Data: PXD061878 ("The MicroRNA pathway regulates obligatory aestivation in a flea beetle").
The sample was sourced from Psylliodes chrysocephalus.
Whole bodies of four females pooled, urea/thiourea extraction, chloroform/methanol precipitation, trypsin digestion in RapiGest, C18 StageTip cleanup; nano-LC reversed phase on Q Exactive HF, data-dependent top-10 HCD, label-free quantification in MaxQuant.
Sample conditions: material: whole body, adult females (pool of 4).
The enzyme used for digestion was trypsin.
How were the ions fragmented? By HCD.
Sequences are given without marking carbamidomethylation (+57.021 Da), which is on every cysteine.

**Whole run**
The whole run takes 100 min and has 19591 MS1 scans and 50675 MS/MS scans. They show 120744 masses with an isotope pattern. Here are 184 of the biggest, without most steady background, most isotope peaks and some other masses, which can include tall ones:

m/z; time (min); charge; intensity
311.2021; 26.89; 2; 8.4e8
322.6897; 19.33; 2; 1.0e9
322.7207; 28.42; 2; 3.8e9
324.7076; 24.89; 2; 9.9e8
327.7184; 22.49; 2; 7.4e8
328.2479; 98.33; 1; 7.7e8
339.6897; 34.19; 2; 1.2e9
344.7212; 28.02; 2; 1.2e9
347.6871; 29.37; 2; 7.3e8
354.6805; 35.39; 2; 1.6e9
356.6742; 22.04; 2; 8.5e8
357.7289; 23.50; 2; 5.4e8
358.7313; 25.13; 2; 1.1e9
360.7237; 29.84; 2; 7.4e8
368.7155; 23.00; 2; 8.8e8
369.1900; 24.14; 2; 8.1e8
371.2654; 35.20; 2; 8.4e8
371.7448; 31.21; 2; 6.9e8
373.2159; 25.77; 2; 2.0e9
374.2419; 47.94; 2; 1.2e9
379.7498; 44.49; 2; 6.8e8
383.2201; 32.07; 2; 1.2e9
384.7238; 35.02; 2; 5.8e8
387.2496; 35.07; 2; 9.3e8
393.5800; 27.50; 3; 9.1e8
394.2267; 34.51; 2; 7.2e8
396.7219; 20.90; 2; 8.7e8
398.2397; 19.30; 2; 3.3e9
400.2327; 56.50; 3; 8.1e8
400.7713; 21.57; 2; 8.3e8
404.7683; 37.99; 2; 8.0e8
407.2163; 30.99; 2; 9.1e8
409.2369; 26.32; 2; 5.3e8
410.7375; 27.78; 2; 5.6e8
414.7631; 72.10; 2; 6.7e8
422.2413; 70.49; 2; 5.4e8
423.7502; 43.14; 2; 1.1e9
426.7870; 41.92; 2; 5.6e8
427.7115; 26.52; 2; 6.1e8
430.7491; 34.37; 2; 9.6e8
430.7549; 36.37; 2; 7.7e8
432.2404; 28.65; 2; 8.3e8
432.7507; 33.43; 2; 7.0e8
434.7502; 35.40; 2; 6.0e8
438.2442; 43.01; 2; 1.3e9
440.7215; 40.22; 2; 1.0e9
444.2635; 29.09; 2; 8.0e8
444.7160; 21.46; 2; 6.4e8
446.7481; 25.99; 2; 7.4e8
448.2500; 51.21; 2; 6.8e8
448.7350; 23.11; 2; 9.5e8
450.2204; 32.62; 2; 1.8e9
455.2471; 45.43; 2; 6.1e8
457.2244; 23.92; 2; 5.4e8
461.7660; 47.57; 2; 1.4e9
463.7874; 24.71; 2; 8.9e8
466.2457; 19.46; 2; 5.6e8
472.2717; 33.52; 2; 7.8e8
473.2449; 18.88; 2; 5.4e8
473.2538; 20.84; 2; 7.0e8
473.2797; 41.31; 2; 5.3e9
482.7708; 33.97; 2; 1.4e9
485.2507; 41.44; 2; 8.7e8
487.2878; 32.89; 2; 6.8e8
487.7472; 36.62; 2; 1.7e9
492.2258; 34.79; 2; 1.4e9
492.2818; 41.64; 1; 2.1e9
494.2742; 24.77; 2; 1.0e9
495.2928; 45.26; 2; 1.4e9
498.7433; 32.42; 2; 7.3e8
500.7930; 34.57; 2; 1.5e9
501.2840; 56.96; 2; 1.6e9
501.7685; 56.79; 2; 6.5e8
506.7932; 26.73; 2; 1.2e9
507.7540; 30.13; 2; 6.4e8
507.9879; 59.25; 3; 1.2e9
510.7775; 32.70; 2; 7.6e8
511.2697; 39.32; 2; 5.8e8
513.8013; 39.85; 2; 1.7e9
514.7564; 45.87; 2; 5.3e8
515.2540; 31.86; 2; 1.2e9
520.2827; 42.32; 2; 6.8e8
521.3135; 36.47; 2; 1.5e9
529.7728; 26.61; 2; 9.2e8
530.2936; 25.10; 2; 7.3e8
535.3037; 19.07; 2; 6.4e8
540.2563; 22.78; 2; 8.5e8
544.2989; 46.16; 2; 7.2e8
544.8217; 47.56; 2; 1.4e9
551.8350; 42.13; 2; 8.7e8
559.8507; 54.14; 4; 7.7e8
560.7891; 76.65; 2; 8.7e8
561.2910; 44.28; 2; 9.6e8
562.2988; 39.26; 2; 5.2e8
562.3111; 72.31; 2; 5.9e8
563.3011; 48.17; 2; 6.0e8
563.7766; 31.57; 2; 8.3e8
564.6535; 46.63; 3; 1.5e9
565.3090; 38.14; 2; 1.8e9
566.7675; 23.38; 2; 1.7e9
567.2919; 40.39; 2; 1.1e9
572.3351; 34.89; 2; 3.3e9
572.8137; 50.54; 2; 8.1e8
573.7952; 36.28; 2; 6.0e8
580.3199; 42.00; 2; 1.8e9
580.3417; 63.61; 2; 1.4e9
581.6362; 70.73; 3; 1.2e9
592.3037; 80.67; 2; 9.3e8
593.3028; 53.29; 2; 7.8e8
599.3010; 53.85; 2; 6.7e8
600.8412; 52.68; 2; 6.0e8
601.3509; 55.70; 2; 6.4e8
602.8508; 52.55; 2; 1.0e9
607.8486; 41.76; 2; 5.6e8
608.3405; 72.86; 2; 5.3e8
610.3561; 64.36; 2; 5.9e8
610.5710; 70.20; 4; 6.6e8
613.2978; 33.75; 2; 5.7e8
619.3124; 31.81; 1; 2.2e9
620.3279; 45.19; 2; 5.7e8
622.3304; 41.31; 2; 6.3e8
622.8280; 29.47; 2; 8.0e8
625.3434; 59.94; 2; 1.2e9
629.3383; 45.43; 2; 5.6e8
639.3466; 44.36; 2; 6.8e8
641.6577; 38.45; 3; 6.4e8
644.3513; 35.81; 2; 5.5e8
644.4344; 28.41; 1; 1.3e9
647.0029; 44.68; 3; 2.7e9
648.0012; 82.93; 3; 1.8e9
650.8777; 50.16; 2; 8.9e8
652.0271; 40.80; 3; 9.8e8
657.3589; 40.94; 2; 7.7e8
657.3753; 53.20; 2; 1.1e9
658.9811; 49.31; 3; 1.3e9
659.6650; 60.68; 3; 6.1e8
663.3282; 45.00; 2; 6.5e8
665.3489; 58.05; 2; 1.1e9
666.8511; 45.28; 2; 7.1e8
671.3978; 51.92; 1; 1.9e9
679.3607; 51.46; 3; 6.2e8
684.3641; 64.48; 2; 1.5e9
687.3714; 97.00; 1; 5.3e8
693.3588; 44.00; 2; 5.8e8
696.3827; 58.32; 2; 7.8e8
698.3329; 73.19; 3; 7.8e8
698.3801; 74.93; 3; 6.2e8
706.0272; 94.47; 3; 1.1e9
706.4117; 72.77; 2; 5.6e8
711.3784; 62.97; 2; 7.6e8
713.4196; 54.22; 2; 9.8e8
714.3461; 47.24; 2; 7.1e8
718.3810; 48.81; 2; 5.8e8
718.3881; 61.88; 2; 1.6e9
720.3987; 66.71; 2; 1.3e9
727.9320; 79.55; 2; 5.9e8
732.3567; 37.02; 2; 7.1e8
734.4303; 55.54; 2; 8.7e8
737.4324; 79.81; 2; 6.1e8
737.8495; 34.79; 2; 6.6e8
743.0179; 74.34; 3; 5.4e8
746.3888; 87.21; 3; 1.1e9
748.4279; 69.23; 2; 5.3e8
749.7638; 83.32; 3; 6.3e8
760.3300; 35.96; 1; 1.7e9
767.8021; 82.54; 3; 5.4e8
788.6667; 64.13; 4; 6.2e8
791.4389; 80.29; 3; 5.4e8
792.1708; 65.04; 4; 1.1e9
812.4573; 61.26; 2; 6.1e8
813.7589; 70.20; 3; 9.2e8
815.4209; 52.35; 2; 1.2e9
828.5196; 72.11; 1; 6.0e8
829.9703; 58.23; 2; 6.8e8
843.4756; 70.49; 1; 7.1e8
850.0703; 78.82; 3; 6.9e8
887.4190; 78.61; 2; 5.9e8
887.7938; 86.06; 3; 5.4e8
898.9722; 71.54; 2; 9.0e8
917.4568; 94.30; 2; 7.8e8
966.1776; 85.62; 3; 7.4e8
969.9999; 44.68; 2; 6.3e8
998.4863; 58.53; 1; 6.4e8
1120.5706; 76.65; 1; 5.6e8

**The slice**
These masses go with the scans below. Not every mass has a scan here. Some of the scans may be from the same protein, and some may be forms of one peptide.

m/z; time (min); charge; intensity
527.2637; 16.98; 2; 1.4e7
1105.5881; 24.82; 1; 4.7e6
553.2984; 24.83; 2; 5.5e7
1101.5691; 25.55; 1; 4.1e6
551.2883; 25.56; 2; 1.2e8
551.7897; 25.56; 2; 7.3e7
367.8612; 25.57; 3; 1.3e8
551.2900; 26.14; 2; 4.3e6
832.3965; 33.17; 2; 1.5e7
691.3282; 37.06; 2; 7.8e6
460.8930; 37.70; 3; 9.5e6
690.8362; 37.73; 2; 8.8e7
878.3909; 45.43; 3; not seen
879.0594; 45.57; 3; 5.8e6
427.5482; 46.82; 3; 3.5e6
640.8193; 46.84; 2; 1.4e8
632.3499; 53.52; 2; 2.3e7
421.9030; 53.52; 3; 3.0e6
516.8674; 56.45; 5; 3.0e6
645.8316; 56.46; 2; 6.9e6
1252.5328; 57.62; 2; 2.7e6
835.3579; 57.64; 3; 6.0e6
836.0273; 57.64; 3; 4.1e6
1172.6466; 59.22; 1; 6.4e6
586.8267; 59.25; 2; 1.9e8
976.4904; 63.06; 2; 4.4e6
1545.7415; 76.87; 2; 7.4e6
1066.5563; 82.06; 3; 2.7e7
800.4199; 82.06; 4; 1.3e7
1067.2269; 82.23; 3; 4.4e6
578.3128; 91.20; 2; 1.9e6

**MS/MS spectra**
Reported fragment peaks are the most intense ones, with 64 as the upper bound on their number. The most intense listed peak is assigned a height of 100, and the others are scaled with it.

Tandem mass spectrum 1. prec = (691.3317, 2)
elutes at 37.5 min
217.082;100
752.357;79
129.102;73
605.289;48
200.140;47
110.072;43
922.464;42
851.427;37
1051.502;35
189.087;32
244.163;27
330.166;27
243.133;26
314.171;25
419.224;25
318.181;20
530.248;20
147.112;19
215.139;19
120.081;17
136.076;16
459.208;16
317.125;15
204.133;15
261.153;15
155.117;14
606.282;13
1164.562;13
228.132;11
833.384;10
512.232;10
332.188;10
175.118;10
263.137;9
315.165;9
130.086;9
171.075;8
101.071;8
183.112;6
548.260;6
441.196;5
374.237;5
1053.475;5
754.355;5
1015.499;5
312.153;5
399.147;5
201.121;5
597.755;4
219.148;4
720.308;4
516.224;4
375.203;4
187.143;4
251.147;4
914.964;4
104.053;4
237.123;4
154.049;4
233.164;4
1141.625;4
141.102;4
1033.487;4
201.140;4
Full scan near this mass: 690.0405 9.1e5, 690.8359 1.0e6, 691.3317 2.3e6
Labelled peaks:
147.112,y1 +K
204.133,y2 +G
332.188,y3 +Q
419.224,y4 +S
605.289,y6 +GE
752.357,y7 +F
851.427,y8 +V
922.464,y9 +A
1051.502,y10 +E
217.082,b2 +SE
330.166,b3 +I
459.208,b4 +E
530.248,b5 +A
129.102,y1-H2O
130.086,y1-NH3
315.165,y3-NH3
1033.487,y10-H2O
312.153,b3-H2O
441.196,b4-H2O
512.232,b5-H2O
189.087,a2
215.139,internal EI-CO
243.133,internal EI
314.171,internal IEA
318.181,internal AVF
375.203,internal AVFG
101.071,imm Q
120.081,imm F
Potential peptides: {"SEIEAVFGESQGK selected as M+1": "90%"}

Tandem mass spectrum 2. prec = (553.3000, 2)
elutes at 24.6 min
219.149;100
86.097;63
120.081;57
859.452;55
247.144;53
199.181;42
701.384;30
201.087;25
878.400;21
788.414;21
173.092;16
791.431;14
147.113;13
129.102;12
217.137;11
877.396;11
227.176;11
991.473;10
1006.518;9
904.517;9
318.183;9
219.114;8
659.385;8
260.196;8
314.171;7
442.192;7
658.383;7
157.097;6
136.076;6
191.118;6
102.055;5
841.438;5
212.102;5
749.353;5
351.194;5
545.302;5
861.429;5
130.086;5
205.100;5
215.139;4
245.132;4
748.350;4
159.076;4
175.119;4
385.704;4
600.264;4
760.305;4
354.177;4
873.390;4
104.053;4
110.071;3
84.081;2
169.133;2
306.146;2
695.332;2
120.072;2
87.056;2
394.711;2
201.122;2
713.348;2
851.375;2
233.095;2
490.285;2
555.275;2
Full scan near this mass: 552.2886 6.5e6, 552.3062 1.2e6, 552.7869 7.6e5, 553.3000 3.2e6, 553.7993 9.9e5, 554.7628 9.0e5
Labelled peaks:
147.113,y1 +K
260.196,y2 +I
490.285,y4 +TE
701.384,y6 +PN
351.194,y6²⁺
788.414,y7 +S
394.711,y7²⁺
859.452,y8 +A
1006.518,y9 +F
247.144,b2 +VF
318.183,b3 +A
129.102,y1-H2O
130.086,y1-NH3
385.704,y7-H2O²⁺
841.438,y8-H2O
219.149,a2
159.076,internal AS
191.118,internal FA-CO
212.102,internal PN
219.114,internal FA
306.146,internal FAS
442.192,internal PNTE
555.275,internal PNTEI
84.081,imm K-NH3
86.097,imm L/I
87.056,imm N
102.055,imm E
120.081,imm F
Potential peptides: {"VFASPNTEIK": "99%"}

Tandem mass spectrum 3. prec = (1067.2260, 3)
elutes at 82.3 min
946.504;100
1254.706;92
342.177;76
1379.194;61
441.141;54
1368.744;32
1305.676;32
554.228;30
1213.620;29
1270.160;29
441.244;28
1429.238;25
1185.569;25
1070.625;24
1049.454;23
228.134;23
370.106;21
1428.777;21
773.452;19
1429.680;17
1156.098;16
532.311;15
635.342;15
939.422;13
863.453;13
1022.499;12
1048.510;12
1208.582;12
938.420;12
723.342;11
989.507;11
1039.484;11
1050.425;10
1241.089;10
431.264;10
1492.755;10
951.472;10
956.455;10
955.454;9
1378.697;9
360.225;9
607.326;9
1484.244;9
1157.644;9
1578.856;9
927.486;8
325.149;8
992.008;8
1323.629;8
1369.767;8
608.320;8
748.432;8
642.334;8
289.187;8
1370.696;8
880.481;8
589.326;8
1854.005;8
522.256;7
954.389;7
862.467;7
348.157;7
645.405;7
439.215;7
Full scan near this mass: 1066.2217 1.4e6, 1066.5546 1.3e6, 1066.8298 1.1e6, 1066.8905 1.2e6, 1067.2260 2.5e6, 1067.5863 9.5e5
Labelled peaks:
289.187,y3 +AAK
360.225,y4 +A
431.264,y5 +A
532.311,y6 +T
645.405,y7 +L
1578.856,y15
927.486,y17²⁺ +FQ
992.008,y18²⁺ +E
1156.098,y21²⁺ +NTI
1213.620,y22²⁺ +D
1270.160,y23²⁺ +L
1305.676,y24²⁺ +A
1379.194,y25²⁺ +F
1492.755,y27²⁺ +QV
342.177,b3 +NVQ
441.244,b4 +V
1370.696,y25-NH3²⁺
1484.244,y27-NH3²⁺
325.149,b3-NH3
642.334,b6-NH3
Potential peptides: {"NVQVFALDNTIEFQGEKDVQ(+0.98)YLLTAAAAK selected as M+2": "80%", "NVQVFALDNTIEFQ(+0.98)GEKDVQYLLTAAAAK selected as M+2": "10%"}

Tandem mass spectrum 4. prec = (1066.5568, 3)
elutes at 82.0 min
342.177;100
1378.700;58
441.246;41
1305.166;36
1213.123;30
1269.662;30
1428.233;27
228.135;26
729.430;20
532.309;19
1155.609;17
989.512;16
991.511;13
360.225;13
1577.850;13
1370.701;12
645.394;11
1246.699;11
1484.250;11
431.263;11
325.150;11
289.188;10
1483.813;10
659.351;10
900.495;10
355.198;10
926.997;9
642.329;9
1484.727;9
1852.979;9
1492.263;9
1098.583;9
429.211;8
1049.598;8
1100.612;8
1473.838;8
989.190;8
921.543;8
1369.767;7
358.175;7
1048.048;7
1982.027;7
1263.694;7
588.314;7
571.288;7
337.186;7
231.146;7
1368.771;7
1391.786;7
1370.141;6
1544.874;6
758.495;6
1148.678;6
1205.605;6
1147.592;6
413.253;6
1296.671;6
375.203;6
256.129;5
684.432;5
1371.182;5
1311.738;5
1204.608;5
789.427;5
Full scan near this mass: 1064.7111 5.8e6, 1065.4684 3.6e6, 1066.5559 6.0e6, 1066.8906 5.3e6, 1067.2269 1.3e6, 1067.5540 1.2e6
Labelled peaks:
289.188,y3 +AAK
360.225,y4 +A
431.263,y5 +A
532.309,y6 +T
645.394,y7 +L
921.543,y9 +YL
1049.598,y10 +Q
1148.678,y11 +V
1263.694,y12 +D
1391.786,y13 +K
1577.850,y15 +GE
789.427,y15²⁺
1852.979,y17 +FQ
926.997,y17²⁺
1982.027,y18 +E
991.511,y18²⁺
1048.048,y19²⁺ +I
1098.583,y20²⁺ +T
1155.609,y21²⁺ +N
1213.123,y22²⁺ +D
1269.662,y23²⁺ +L
1305.166,y24²⁺ +A
1378.700,y25²⁺ +F
1428.233,y26²⁺ +V
1492.263,y27²⁺ +Q
342.177,b3 +NVQ
441.246,b4 +V
588.314,b5 +F
659.351,b6 +A
1204.608,y22-NH3²⁺
1296.671,y24-NH3²⁺
325.150,b3-NH3
571.288,b5-NH3
642.329,b6-NH3
413.253,a4
228.135,internal VQ
375.203,internal QVF
Potential peptides: {"NVQVFALDNTIEFQGEKDVQYLLTAAAAK selected as M+1": "99%"}

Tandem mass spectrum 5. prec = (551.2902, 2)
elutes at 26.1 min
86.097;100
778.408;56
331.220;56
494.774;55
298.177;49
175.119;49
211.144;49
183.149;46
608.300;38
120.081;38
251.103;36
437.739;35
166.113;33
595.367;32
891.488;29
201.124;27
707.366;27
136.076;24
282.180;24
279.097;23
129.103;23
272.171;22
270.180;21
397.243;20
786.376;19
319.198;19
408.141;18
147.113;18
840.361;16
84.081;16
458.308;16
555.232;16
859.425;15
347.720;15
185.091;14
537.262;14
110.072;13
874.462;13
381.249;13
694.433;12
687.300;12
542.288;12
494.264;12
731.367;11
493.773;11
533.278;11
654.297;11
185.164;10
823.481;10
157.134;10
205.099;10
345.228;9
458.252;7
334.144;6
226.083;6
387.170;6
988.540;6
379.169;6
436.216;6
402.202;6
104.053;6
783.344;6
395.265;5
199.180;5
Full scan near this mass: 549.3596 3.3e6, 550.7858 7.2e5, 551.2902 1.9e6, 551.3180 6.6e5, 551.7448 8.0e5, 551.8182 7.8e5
Labelled peaks:
175.119,y1 +R
345.228,y3 +VA
458.308,y4 +I
595.367,y5 +H
694.433,y6 +V
347.720,y6²⁺
823.481,y7 +E
493.773,y8²⁺ +Y
279.097,b2 +DY
408.141,b3 +E
251.103,a2
86.097,imm L/I
110.072,imm H
136.076,imm Y
Potential peptides: {"DYEVHIVAR": "99%"}
Likely interfering peptide: IPIAVATSSSR (2+), giving b2 211.144, b4 395.265, y4 436.216, y5 537.262, y6 608.300, y7 707.366, y8 778.408, y9 891.488, y10 988.540

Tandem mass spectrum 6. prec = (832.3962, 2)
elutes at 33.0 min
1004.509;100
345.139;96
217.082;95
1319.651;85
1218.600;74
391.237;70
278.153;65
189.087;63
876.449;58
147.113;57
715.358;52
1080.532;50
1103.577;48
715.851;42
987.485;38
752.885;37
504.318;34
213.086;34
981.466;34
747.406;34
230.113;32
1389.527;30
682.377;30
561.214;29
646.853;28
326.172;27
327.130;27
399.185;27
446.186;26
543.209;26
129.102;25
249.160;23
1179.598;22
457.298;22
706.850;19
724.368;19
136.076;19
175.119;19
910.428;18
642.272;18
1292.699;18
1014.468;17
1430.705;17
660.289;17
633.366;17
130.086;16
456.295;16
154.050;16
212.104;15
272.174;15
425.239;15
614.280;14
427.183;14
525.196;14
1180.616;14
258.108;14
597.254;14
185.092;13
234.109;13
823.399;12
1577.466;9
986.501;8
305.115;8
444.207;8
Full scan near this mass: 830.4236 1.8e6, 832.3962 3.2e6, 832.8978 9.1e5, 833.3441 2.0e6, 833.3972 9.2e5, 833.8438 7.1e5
Labelled peaks:
147.113,y1 +K
278.153,y2 +M
391.237,y3 +L
504.318,y4 +I
633.366,y5 +E
747.406,y6 +N
876.449,y7 +E
1004.509,y8 +Q
1103.577,y9 +V
1218.600,y10 +D
1319.651,y11 +T
217.082,b2 +SE
345.139,b3 +Q
446.186,b4 +T
561.214,b5 +D
660.289,b6 +V
129.102,y1-H2O
130.086,y1-NH3
986.501,y8-H2O
987.485,y8-NH3
715.358,y12-H2O²⁺
715.851,y12-NH3²⁺
327.130,b3-H2O
543.209,b5-H2O
642.272,b6-H2O
189.087,a2
212.104,internal QT-H2O
230.113,internal QT
258.108,internal EQ
444.207,internal QTDV
Potential peptides: {"SEQTDVQENEILMK": "99%"}

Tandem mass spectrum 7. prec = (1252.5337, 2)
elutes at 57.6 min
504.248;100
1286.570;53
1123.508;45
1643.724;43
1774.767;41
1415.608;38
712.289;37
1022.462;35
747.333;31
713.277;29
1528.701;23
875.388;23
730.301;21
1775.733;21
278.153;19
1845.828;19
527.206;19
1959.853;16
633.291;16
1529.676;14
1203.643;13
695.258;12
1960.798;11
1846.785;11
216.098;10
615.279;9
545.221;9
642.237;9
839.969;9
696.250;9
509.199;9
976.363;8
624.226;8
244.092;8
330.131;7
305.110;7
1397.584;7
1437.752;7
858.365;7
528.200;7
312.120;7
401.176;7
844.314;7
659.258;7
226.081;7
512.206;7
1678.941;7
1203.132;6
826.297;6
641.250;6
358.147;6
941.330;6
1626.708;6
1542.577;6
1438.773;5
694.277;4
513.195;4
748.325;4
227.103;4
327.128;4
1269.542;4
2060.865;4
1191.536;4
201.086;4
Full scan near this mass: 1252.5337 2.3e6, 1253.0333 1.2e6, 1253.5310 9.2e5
Labelled peaks:
278.153,y2 +MK
504.248,y4 +PE
633.291,y5 +E
747.333,y6 +N
875.388,y7 +Q
1022.462,y8 +F
1123.508,y9 +T
1286.570,y10 +Y
1415.608,y11 +E
1528.701,y12 +L
1643.724,y13 +D
1774.767,y14 +M
1959.853,y16 +NA
201.086,b2 +EA
330.131,b3 +E
545.221,b5 +NT
659.258,b6 +N
730.301,b7 +A
976.363,b9 +MD
615.279,y5-H2O
858.365,y7-NH3
1269.542,y10-NH3
1626.708,y13-NH3
312.120,b3-H2O
527.206,b5-H2O
528.200,b5-NH3
641.250,b6-H2O
642.237,b6-NH3
712.289,b7-H2O
713.277,b7-NH3
844.314,b8-NH3
216.098,internal NT
226.081,internal EN-H2O
227.103,internal EP
244.092,internal EN
401.176,internal NTNA
Potential peptides: {"EAENTNAMDLEYTFQNEPEMK": "99%"}

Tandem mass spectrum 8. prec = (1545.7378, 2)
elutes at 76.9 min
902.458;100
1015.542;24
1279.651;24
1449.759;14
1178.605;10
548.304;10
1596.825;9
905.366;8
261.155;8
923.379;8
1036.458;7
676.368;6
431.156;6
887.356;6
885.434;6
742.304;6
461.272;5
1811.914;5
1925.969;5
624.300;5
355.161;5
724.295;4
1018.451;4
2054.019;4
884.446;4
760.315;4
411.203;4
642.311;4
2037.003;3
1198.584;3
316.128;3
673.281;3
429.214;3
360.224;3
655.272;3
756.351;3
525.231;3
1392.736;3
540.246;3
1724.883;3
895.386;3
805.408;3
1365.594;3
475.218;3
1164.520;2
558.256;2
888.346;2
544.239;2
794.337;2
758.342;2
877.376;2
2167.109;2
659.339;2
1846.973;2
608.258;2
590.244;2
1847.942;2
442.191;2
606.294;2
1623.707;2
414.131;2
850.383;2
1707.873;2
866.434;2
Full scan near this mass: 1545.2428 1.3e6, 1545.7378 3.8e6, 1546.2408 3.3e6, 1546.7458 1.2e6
Labelled peaks:
261.155,y2 +NK
360.224,y3 +V
461.272,y4 +T
548.304,y5 +S
676.368,y6 +Q
805.408,y7 +E
902.458,y8 +P
1015.542,y9 +L
1178.605,y10 +Y
1279.651,y11 +T
1392.736,y12 +I
1449.759,y13 +G
1596.825,y14 +F
1724.883,y15 +Q
1811.914,y16 +S
1925.969,y17 +N
2054.019,y18 +Q
2167.109,y19 +I
429.214,b3 +ELW
558.256,b4 +E
673.281,b5 +D
760.315,b6 +S
923.379,b7 +Y
1036.458,b8 +I
1164.520,b9 +Q
1365.594,b11 +NS
659.339,y6-NH3
884.446,y8-H2O
885.434,y8-NH3
1707.873,y15-NH3
2037.003,y18-NH3
411.203,b3-H2O
540.246,b4-H2O
655.272,b5-H2O
742.304,b6-H2O
905.366,b7-H2O
1018.451,b8-H2O
1623.707,b13-NH3
895.386,a7
316.128,internal WE
355.161,internal PEQ
431.156,internal WED
442.191,internal PEQS
544.239,internal LWED
642.311,internal PEQSTV
Potential peptides: {"ELWEDSYIQNSQFGITYLPEQSTVNK selected as M+1": "99%"}

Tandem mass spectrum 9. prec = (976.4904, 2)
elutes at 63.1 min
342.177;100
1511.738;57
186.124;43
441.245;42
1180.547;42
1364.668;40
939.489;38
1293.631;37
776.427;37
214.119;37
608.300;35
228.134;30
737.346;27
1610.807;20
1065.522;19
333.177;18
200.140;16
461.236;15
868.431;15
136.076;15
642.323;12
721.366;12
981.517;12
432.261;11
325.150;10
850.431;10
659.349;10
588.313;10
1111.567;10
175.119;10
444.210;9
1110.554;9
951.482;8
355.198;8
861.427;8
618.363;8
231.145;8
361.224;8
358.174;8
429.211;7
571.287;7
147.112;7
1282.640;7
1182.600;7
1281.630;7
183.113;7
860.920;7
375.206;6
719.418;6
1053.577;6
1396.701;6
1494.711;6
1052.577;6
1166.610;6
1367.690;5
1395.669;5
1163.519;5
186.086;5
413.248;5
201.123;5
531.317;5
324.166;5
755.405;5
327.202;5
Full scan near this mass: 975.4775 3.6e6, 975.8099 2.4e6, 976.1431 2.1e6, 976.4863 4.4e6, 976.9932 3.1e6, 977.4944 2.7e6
Labelled peaks:
147.112,y1 +K
333.177,y3 +GE
461.236,y4 +Q
608.300,y5 +F
737.346,y6 +E
850.431,y7 +I
951.482,y8 +T
1065.522,y9 +N
1180.547,y10 +D
1293.631,y11 +L
1364.668,y12 +A
1511.738,y13 +F
1610.807,y14 +V
214.119,b2 +NV
342.177,b3 +Q
441.245,b4 +V
588.313,b5 +F
659.349,b6 +A
444.210,y4-NH3
1163.519,y10-NH3
1494.711,y13-NH3
861.427,y15-NH3²⁺
324.166,b3-H2O
325.150,b3-NH3
571.287,b5-NH3
642.323,b6-NH3
755.405,b7-NH3
186.124,a2
413.248,a4
186.086,internal QG
200.140,internal VQ-CO
228.134,internal VQ
327.202,internal VQV
Potential peptides: {"NVQVFALDNTIEFQGEK": "99%"}

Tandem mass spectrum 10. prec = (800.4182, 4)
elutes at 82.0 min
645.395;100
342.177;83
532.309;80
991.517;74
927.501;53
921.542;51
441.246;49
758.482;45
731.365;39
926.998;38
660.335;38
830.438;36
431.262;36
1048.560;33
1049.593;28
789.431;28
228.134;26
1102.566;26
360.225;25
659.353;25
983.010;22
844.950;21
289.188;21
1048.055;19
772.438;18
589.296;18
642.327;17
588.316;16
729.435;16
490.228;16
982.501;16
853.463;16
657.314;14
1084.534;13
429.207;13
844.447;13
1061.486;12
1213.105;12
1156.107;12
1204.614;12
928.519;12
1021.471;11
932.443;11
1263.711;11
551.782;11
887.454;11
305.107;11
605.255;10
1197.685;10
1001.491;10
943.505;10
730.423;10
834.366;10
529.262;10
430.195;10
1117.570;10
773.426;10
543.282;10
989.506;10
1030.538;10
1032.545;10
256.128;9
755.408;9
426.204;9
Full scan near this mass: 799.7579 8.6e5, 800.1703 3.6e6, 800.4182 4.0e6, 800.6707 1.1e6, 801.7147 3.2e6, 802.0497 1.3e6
Labelled peaks:
289.188,y3 +AAK
360.225,y4 +A
431.262,y5 +A
532.309,y6 +T
645.395,y7 +L
758.482,y8 +L
921.542,y9 +Y
1049.593,y10 +Q
1263.711,y12 +DV
789.431,y15²⁺ +GEK
853.463,y16²⁺ +Q
926.998,y17²⁺ +F
991.517,y18²⁺ +E
1048.055,y19²⁺ +I
1213.105,y22²⁺ +DNT
342.177,b3 +NVQ
441.246,b4 +V
588.316,b5 +F
659.353,b6 +A
772.438,b7 +L
887.454,b8 +D
1102.566,b10 +NT
844.447,y16-H2O²⁺
844.950,y16-NH3²⁺
982.501,y18-H2O²⁺
983.010,y18-NH3²⁺
1204.614,y22-NH3²⁺
642.327,b6-NH3
755.408,b7-NH3
1084.534,b10-H2O
228.134,internal VQ
430.195,internal GEKD
927.501,y17²⁺ isotope
1048.560,y19²⁺ isotope
Potential peptides: {"NVQVFALDNTIEFQGEKDVQYLLTAAAAK selected as M+2": "98%"}

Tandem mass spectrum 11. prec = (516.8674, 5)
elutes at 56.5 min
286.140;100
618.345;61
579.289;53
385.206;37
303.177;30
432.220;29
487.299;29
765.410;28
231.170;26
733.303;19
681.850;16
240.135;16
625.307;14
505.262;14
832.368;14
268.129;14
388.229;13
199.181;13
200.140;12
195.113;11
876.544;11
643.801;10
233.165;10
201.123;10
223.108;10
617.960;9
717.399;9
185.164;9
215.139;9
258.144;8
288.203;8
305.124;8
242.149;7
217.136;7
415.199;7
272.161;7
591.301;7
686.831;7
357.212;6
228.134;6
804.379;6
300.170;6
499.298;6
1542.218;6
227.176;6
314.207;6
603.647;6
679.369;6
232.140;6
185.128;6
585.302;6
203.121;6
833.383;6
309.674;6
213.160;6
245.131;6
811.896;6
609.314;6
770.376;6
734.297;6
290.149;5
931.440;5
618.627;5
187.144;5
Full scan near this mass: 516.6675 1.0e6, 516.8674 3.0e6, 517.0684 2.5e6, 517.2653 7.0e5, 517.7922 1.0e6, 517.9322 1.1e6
Labelled peaks:
232.140,y2 +GR
303.177,y3 +A
432.220,y4 +E
579.289,y5 +F
290.149,y5²⁺
242.149,b2 +IQ
Potential peptides: {"IQHENLHADLKETIQMVFEAGR selected as M+1": "60%"}

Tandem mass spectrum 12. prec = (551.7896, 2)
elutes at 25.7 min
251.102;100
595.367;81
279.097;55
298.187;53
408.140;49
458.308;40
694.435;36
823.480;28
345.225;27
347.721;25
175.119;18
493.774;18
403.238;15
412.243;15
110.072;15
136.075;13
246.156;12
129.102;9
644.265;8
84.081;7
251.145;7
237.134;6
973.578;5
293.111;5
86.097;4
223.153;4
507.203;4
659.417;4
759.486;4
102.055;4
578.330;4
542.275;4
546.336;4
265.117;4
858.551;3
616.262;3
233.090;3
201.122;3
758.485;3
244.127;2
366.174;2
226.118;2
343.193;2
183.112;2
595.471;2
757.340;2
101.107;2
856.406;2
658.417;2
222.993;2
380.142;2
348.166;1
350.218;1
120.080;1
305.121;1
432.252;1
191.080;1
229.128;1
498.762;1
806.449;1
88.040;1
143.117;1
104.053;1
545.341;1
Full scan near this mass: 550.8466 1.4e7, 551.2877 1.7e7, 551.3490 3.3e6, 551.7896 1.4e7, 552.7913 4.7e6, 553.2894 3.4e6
Labelled peaks:
175.119,y1 +R
246.156,y2 +A
345.225,y3 +V
458.308,y4 +I
595.367,y5 +H
298.187,y5²⁺
694.435,y6 +V
347.721,y6²⁺
823.480,y7 +E
412.243,y7²⁺
493.774,y8²⁺ +Y
279.097,b2 +DY
408.140,b3 +E
507.203,b4 +V
644.265,b5 +H
229.128,y2-NH3
806.449,y7-NH3
403.238,y7-H2O²⁺
88.040,a1
251.102,a2
380.142,a3
237.134,internal VH
265.117,internal YE-CO
293.111,internal YE
350.218,internal VHI
86.097,imm L/I
102.055,imm E
110.072,imm H
136.075,imm Y
Potential peptides: {"DYEVHIVAR selected as M+1": "99%"}

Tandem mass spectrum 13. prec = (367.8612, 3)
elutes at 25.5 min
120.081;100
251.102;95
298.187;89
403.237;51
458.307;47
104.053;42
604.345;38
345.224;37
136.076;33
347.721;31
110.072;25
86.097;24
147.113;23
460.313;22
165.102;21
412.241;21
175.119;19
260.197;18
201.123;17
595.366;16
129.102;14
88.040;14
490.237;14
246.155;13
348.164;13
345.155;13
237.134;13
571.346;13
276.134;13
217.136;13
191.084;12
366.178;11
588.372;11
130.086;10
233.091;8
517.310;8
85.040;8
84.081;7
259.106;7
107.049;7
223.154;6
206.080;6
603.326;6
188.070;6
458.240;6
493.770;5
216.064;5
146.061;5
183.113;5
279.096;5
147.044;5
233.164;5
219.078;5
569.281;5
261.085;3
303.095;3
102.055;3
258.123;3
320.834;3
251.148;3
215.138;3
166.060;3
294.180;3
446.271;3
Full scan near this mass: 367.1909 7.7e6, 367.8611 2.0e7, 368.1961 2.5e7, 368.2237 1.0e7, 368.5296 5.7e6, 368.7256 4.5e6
The same neutral mass as scan 5, at another charge. The peaks in common include scan 5's b2, y1, y3, y4, y5, y6²⁺ and y8²⁺.
Labelled peaks:
175.119,y1 +R
246.155,y2 +A
345.224,y3 +V
458.307,y4 +I
595.366,y5 +H
298.187,y5²⁺
347.721,y6²⁺ +V
412.241,y7²⁺ +E
493.770,y8²⁺ +Y
279.096,b2 +DY
403.237,y7-H2O²⁺
261.085,b2-H2O
88.040,a1
251.102,a2
223.154,internal HI-CO
237.134,internal VH
251.148,internal HI
348.164,internal EVH-H2O
366.178,internal EVH
86.097,imm L/I
102.055,imm E
110.072,imm H
136.076,imm Y
Potential peptides: {"DYEVHIVAR": "99%"}

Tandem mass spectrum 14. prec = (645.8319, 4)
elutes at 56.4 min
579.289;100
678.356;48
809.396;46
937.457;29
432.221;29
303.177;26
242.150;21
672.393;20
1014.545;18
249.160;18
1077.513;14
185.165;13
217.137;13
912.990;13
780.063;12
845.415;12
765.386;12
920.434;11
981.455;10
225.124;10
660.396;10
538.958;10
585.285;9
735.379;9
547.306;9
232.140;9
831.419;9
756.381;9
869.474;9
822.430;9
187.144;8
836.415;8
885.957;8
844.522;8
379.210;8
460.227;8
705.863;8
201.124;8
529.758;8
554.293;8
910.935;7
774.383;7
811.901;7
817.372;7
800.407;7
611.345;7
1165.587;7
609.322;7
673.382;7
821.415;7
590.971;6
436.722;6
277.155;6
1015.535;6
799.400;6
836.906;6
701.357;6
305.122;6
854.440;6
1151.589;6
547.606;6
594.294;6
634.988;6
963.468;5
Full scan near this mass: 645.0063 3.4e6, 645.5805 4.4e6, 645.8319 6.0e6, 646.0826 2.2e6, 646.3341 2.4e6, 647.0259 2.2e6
Labelled peaks:
232.140,y2 +GR
303.177,y3 +A
432.221,y4 +E
579.289,y5 +F
678.356,y6 +V
809.396,y7 +M
937.457,y8 +Q
1151.589,y10 +TI
854.440,y15²⁺
780.063,y20³⁺
242.150,b2 +IQ
379.210,b3 +H
735.379,b6 +ENL
436.722,b7²⁺ +H
529.758,b9²⁺ +AD
765.386,b13²⁺
885.957,b15²⁺ +IQ
590.971,b15³⁺
920.434,y8-NH3
460.227,y8-H2O²⁺
225.124,b2-NH3
705.863,b12-H2O²⁺
756.381,b13-H2O²⁺
1165.587,b20-H2O²⁺
Potential peptides: {"IQHENLHADLKETIQMVFEAGR selected as M+1": "99%"}

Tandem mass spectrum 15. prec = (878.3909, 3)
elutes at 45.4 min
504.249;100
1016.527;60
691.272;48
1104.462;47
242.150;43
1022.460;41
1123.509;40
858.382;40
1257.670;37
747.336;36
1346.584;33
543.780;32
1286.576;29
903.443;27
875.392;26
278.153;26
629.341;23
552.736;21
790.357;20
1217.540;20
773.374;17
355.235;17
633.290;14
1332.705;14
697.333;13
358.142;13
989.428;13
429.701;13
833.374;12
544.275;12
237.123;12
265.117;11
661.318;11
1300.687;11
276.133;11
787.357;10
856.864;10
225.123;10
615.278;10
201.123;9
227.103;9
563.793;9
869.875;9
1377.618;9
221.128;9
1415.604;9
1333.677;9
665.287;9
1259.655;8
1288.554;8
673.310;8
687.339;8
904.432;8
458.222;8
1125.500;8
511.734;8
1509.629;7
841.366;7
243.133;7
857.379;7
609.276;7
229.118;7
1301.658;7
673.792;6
Labelled peaks:
278.153,y2 +MK
504.249,y4 +PE
633.290,y5 +E
747.336,y6 +N
875.392,y7 +Q
1022.460,y8 +F
511.734,y8²⁺
1123.509,y9 +T
1286.576,y10 +Y
1415.604,y11 +E
458.222,b4
673.310,b6 +NT
787.357,b7 +N
858.382,b8 +A
429.701,b8²⁺
989.428,b9 +M
1104.462,b10 +D
552.736,b10²⁺
1217.540,b11 +L
609.276,b11²⁺
1346.584,b12 +E
673.792,b12²⁺
1509.629,b13 +Y
615.278,y5-H2O
857.379,y7-H2O
841.366,b8-NH3
665.287,b12-NH3²⁺
201.123,internal DL-CO
225.123,internal LE-H2O
227.103,internal EP
229.118,internal DL
237.123,internal YT-CO
243.133,internal LE
265.117,internal YT
276.133,internal FQ
358.142,internal PEM
Potential peptides: {"KEAENTNAMDLEYTFQNEPEMK selected as M+1": "99%"}

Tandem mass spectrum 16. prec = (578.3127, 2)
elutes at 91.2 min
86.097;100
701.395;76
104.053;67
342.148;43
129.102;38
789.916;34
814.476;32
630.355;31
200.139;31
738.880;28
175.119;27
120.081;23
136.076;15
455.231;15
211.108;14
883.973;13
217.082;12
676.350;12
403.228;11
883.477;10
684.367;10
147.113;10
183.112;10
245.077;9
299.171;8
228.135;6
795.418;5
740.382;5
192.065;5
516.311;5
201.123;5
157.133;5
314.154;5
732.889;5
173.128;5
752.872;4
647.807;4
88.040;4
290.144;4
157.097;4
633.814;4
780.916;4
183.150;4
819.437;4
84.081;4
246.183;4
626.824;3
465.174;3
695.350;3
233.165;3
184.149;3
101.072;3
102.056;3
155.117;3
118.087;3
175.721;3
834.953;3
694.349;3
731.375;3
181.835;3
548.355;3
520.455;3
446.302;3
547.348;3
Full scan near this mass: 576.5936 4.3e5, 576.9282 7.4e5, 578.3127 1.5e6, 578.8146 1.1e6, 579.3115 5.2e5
Labelled peaks:
175.119,y1 +R
290.144,y2 +D
403.228,y3 +L
516.311,y4 +L
630.355,y5 +N
701.395,y6 +A
814.476,y7 +I
211.108,b2 +IN(-17.03)
342.148,b3 +M
455.231,b4 +I
684.367,y6-NH3
183.112,a2
314.154,a3
200.139,internal NL-CO
228.135,internal NL
299.171,internal IAN
86.097,imm L/I
88.040,imm D
104.053,imm M
Potential peptides: {"IN(-17.03)MIANLLDR": "65%"}

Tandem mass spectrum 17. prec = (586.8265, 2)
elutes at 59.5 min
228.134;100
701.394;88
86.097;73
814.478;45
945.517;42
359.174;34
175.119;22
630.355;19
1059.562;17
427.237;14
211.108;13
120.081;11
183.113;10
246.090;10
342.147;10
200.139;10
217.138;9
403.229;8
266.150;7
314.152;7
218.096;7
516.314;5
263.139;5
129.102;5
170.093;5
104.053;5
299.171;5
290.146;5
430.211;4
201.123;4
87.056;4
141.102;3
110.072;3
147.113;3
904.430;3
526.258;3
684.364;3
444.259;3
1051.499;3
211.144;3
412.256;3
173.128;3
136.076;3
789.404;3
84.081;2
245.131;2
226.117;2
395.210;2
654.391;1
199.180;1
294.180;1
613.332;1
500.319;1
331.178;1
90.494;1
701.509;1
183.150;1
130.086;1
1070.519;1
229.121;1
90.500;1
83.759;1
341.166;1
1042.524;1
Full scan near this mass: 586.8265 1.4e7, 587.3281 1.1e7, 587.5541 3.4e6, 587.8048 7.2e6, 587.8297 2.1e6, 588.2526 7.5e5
Labelled peaks:
175.119,y1 +R
290.146,y2 +D
403.229,y3 +L
516.314,y4 +L
630.355,y5 +N
701.394,y6 +A
814.478,y7 +I
945.517,y8 +M
1059.562,y9 +N
228.134,b2 +IN
359.174,b3 +M
613.332,y5-NH3
684.364,y6-NH3
211.108,b2-NH3
341.166,b3-H2O
342.147,b3-NH3
200.139,a2
331.178,a3
217.138,internal MI-CO
218.096,internal NM-CO
245.131,internal MI
246.090,internal NM
299.171,internal IAN
412.256,internal IANL
430.211,internal NMIA
86.097,imm L/I
87.056,imm N
104.053,imm M
Potential peptides: {"INMIANLLDR": "99%"}

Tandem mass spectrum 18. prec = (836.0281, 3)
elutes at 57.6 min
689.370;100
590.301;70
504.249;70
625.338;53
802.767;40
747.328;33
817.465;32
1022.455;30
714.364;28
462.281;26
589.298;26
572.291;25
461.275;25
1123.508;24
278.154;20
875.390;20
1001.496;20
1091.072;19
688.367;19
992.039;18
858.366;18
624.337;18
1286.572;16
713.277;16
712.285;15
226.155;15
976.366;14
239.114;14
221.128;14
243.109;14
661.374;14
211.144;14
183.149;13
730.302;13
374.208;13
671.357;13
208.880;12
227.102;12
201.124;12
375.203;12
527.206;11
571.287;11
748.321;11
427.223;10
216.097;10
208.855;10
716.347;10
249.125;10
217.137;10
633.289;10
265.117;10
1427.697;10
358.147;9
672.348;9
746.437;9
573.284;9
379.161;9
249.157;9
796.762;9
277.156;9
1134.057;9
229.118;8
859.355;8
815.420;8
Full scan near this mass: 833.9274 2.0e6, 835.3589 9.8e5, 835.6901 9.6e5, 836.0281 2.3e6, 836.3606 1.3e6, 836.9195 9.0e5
Labelled peaks:
278.154,y2 +MK
504.249,y4 +PE
633.289,y5 +E
747.328,y6 +N
875.390,y7 +Q
1022.455,y8 +F
1123.508,y9 +T
1286.572,y10 +Y
730.302,b7
976.366,b9 +MD
858.366,y7-NH3
527.206,b5-H2O
712.285,b7-H2O
713.277,b7-NH3
Potential peptides: {"EAENTNAMDLEYTFQNEPEMK selected as M+2": "99%"}

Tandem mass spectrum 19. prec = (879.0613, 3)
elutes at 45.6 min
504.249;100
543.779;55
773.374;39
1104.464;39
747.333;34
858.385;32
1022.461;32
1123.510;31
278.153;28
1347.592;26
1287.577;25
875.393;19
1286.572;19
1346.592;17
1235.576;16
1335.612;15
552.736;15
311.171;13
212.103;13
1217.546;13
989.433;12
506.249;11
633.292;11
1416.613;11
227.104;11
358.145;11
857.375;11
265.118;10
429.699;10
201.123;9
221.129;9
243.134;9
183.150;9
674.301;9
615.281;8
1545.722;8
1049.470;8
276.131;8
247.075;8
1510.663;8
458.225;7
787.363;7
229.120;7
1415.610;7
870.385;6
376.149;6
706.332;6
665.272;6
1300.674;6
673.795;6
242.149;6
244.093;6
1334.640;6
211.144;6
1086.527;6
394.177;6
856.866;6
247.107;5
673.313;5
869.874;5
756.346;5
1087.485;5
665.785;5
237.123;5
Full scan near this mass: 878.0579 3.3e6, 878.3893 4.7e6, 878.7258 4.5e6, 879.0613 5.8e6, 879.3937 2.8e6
Labelled peaks:
278.153,y2 +MK
504.249,y4 +PE
633.292,y5 +E
747.333,y6 +N
875.393,y7 +Q
1022.461,y8 +F
1123.510,y9 +T
1286.572,y10 +Y
1415.610,y11 +E
458.225,b4
673.313,b6 +NT
787.363,b7 +N
429.699,b8²⁺ +A
989.433,b9 +M
1104.464,b10 +D
552.736,b10²⁺
1217.546,b11 +L
1346.592,b12 +E
673.795,b12²⁺
615.281,y5-H2O
857.375,y7-H2O
756.346,y12-NH3²⁺
311.171,b3-H2O
870.385,b15-H2O²⁺
201.123,internal DL-CO
227.104,internal EP
229.120,internal DL
237.123,internal YT-CO
243.134,internal LE
244.093,internal EN
247.075,internal MD
247.107,internal YT-H2O
265.118,internal YT
358.145,internal PEM
674.301,b12²⁺ isotope
858.385,y7-H2O isotope
1287.577,y10 isotope
1347.592,b12 isotope
1416.613,y11 isotope
Potential peptides: {"KEAENTNAMDLEYTFQNEPEMK selected as M+3": "99%"}

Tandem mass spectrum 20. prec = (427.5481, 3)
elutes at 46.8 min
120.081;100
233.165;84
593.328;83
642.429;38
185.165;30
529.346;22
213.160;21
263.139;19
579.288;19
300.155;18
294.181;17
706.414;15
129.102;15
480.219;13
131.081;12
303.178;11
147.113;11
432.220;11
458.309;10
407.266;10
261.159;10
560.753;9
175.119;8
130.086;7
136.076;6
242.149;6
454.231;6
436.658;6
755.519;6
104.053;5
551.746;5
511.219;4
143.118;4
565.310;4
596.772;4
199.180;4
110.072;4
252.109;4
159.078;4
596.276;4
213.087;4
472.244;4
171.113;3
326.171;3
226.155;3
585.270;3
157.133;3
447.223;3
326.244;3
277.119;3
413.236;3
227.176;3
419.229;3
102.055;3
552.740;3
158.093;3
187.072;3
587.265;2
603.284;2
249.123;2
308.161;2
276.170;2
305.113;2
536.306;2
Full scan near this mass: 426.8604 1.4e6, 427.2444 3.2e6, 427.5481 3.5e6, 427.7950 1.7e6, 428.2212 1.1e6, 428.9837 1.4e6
Labelled peaks:
175.119,y1 +R
303.178,y3 +AG
432.220,y4 +E
579.288,y5 +F
472.244,b4
603.284,b5 +M
158.093,y1-NH3
213.087,b2-H2O
326.171,b3-H2O
454.231,b4-H2O
585.270,b5-H2O
102.055,a1
447.223,internal VFEA
104.053,imm M
120.081,imm F
Potential peptides: {"ETIQMVFEAGR": "99%"}

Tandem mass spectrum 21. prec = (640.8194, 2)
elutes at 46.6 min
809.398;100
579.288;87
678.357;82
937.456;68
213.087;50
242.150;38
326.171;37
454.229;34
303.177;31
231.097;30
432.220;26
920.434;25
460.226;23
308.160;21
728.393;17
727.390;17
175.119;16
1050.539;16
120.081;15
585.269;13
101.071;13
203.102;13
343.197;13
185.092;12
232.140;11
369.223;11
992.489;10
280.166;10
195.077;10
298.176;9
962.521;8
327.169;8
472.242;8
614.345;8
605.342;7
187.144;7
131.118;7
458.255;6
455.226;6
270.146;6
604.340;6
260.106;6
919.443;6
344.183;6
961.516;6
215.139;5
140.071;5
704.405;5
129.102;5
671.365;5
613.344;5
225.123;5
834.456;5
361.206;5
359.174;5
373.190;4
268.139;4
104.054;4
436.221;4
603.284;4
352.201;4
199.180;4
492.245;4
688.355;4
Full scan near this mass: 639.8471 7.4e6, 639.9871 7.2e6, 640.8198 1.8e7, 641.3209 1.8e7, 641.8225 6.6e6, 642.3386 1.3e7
Same neutral mass as scan 20, in a different charge state and at about the same time. Recurring here: that scan's b4, b5, y1, y3, y4 and y5.
Labelled peaks:
175.119,y1 +R
232.140,y2 +G
303.177,y3 +A
432.220,y4 +E
579.288,y5 +F
678.357,y6 +V
809.398,y7 +M
937.456,y8 +Q
1050.539,y9 +I
231.097,b2 +ET
344.183,b3 +I
472.242,b4 +Q
603.284,b5 +M
919.443,y8-H2O
920.434,y8-NH3
460.226,y8-H2O²⁺
213.087,b2-H2O
326.171,b3-H2O
454.229,b4-H2O
585.269,b5-H2O
203.102,a2
187.144,internal TI-CO
215.139,internal TI
242.150,internal IQ
260.106,internal QM
343.197,internal TIQ
359.174,internal QMV
373.190,internal IQM
101.071,imm Q
104.054,imm M
120.081,imm F
Potential peptides: {"ETIQMVFEAGR": "99%"}

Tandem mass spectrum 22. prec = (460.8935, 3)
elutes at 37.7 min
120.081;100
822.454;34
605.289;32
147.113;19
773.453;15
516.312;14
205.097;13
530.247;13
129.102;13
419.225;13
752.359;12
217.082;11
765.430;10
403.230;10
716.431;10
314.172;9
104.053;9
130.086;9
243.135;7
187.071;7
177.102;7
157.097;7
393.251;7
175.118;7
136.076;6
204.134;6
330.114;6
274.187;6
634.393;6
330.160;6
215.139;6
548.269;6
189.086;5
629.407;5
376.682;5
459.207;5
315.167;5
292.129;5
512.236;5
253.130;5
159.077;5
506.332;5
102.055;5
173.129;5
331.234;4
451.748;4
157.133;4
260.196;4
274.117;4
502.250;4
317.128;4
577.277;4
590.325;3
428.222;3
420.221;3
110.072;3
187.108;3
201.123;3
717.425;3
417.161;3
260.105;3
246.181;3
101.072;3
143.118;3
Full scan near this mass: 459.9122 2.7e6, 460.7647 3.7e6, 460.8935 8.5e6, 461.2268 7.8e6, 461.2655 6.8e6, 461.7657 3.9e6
Labelled peaks:
147.113,y1 +K
204.134,y2 +G
419.225,y4 +SQ
548.269,y5 +E
605.289,y6 +G
752.359,y7 +F
376.682,y7²⁺
217.082,b2 +SE
459.207,b4 +IE
530.247,b5 +A
129.102,y1-H2O
130.086,y1-NH3
187.108,y2-NH3
315.167,y3-NH3
512.236,b5-H2O
189.086,a2
502.250,a5
159.077,internal GE-CO
187.071,internal GE
215.139,internal EI-CO
243.135,internal EI
314.172,internal IEA
101.072,imm Q
102.055,imm E
120.081,imm F
Potential peptides: {"SEIEAVFGESQGK": "99%"}
Likely interfering peptide: FGSLIEVR (2+), giving y1 175.118, b2 205.097, y2 274.187, b3 292.129, y3 403.230, y4 516.312, y6 716.431, y7 773.453

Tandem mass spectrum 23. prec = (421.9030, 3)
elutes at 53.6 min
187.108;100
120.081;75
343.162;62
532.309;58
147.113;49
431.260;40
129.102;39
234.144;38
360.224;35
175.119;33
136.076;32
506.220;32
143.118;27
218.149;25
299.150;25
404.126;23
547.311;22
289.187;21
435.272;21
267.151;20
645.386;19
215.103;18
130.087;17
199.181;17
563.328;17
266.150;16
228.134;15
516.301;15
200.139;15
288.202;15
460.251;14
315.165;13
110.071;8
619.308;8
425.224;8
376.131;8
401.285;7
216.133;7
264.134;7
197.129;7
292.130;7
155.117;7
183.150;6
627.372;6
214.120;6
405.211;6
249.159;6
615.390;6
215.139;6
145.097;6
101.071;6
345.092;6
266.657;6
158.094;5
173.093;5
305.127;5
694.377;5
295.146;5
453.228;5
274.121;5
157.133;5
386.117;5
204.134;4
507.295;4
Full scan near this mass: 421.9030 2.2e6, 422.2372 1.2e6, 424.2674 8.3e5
Labelled peaks:
147.113,y1 +K
218.149,y2 +A
289.187,y3 +A
145.097,y3²⁺
360.224,y4 +A
431.260,y5 +A
216.133,y5²⁺
532.309,y6 +T
266.657,y6²⁺
645.386,y7 +L
215.103,b2 +DV
343.162,b3 +Q
506.220,b4 +Y
619.308,b5 +L
129.102,y1-H2O
130.087,y1-NH3
200.139,y2-H2O
516.301,y10-H2O²⁺
187.108,a2
315.165,a3
173.093,internal TA
197.129,internal LT-H2O
214.120,internal AAA
215.139,internal LT
228.134,internal VQ
264.134,internal QY-CO
292.130,internal QY
405.211,internal QYL
101.071,imm Q
136.076,imm Y
Potential peptides: {"DVQYLLTAAAAK": "99%"}

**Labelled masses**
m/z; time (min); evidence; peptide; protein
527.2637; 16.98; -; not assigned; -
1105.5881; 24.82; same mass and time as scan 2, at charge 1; VFASPNTEIK; Vitellogenin (A0A9P0GA57)
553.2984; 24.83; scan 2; VFASPNTEIK; Vitellogenin (A0A9P0GA57)
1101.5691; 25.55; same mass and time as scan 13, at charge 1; DYEVHIVAR; Vitellogenin (A0A9P0GA57)
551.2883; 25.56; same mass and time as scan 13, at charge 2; DYEVHIVAR; Vitellogenin (A0A9P0GA57)
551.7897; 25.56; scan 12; DYEVHIVAR selected as M+1; Vitellogenin (A0A9P0GA57)
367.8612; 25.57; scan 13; DYEVHIVAR; Vitellogenin (A0A9P0GA57)
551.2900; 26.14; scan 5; DYEVHIVAR; Vitellogenin (A0A9P0GA57)
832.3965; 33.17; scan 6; SEQTDVQENEILMK; Vitellogenin (A0A9P0GA57)
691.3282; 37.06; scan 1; SEIEAVFGESQGK selected as M+1; Vitellogenin (A0A9P0GA57)
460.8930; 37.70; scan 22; SEIEAVFGESQGK; Vitellogenin (A0A9P0GA57)
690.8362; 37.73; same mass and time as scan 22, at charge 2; SEIEAVFGESQGK; Vitellogenin (A0A9P0GA57)
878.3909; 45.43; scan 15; KEAENTNAMDLEYTFQNEPEMK selected as M+1; Vitellogenin (A0A9P0GA57)
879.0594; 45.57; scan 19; KEAENTNAMDLEYTFQNEPEMK selected as M+3; Vitellogenin (A0A9P0GA57)
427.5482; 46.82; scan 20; ETIQMVFEAGR; Vitellogenin (A0A9P0GA57)
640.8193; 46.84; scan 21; ETIQMVFEAGR; Vitellogenin (A0A9P0GA57)
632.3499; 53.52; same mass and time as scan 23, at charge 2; DVQYLLTAAAAK; Vitellogenin (A0A9P0GA57)
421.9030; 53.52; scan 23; DVQYLLTAAAAK; Vitellogenin (A0A9P0GA57)
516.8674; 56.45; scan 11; IQHENLHADLKETIQMVFEAGR selected as M+1 (uncertain); Vitellogenin (A0A9P0GA57), if the peptide is right
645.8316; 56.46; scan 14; IQHENLHADLKETIQMVFEAGR selected as M+1; Vitellogenin (A0A9P0GA57)
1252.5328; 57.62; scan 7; EAENTNAMDLEYTFQNEPEMK; Vitellogenin (A0A9P0GA57)
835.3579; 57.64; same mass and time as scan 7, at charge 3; EAENTNAMDLEYTFQNEPEMK; Vitellogenin (A0A9P0GA57)
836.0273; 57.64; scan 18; EAENTNAMDLEYTFQNEPEMK selected as M+2; Vitellogenin (A0A9P0GA57)
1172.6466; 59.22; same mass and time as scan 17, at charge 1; INMIANLLDR; Vitellogenin (A0A9P0GA57)
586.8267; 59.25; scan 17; INMIANLLDR; Vitellogenin (A0A9P0GA57)
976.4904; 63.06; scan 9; NVQVFALDNTIEFQGEK; Vitellogenin (A0A9P0GA57)
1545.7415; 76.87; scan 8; ELWEDSYIQNSQFGITYLPEQSTVNK selected as M+1; Vitellogenin (A0A9P0GA57)
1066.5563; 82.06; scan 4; NVQVFALDNTIEFQGEKDVQYLLTAAAAK selected as M+1; Vitellogenin (A0A9P0GA57)
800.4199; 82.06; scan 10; NVQVFALDNTIEFQGEKDVQYLLTAAAAK selected as M+2; Vitellogenin (A0A9P0GA57)
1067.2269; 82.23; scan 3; NVQVFALDNTIEFQGEKDVQ(+0.98)YLLTAAAAK selected as M+2 (uncertain); Vitellogenin (A0A9P0GA57)
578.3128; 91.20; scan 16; IN(-17.03)MIANLLDR (uncertain); Vitellogenin (A0A9P0GA57), if the peptide is right

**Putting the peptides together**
- Scans 1, 2, 3, 4, 5, 6, 7, 8, 9, 10, 12, 13, 14, 15, 17, 18, 19, 20, 21, 22 and 23: 13 peptides of Vitellogenin (PSYICH_LOCUS4159, A0A9P0GA57). These scans cover residues 1135-1160, 1207-1235, 1259-1302, 1348-1357 and 1362-1407 of its 1802 residues. Scans 11 and 16 may belong here too.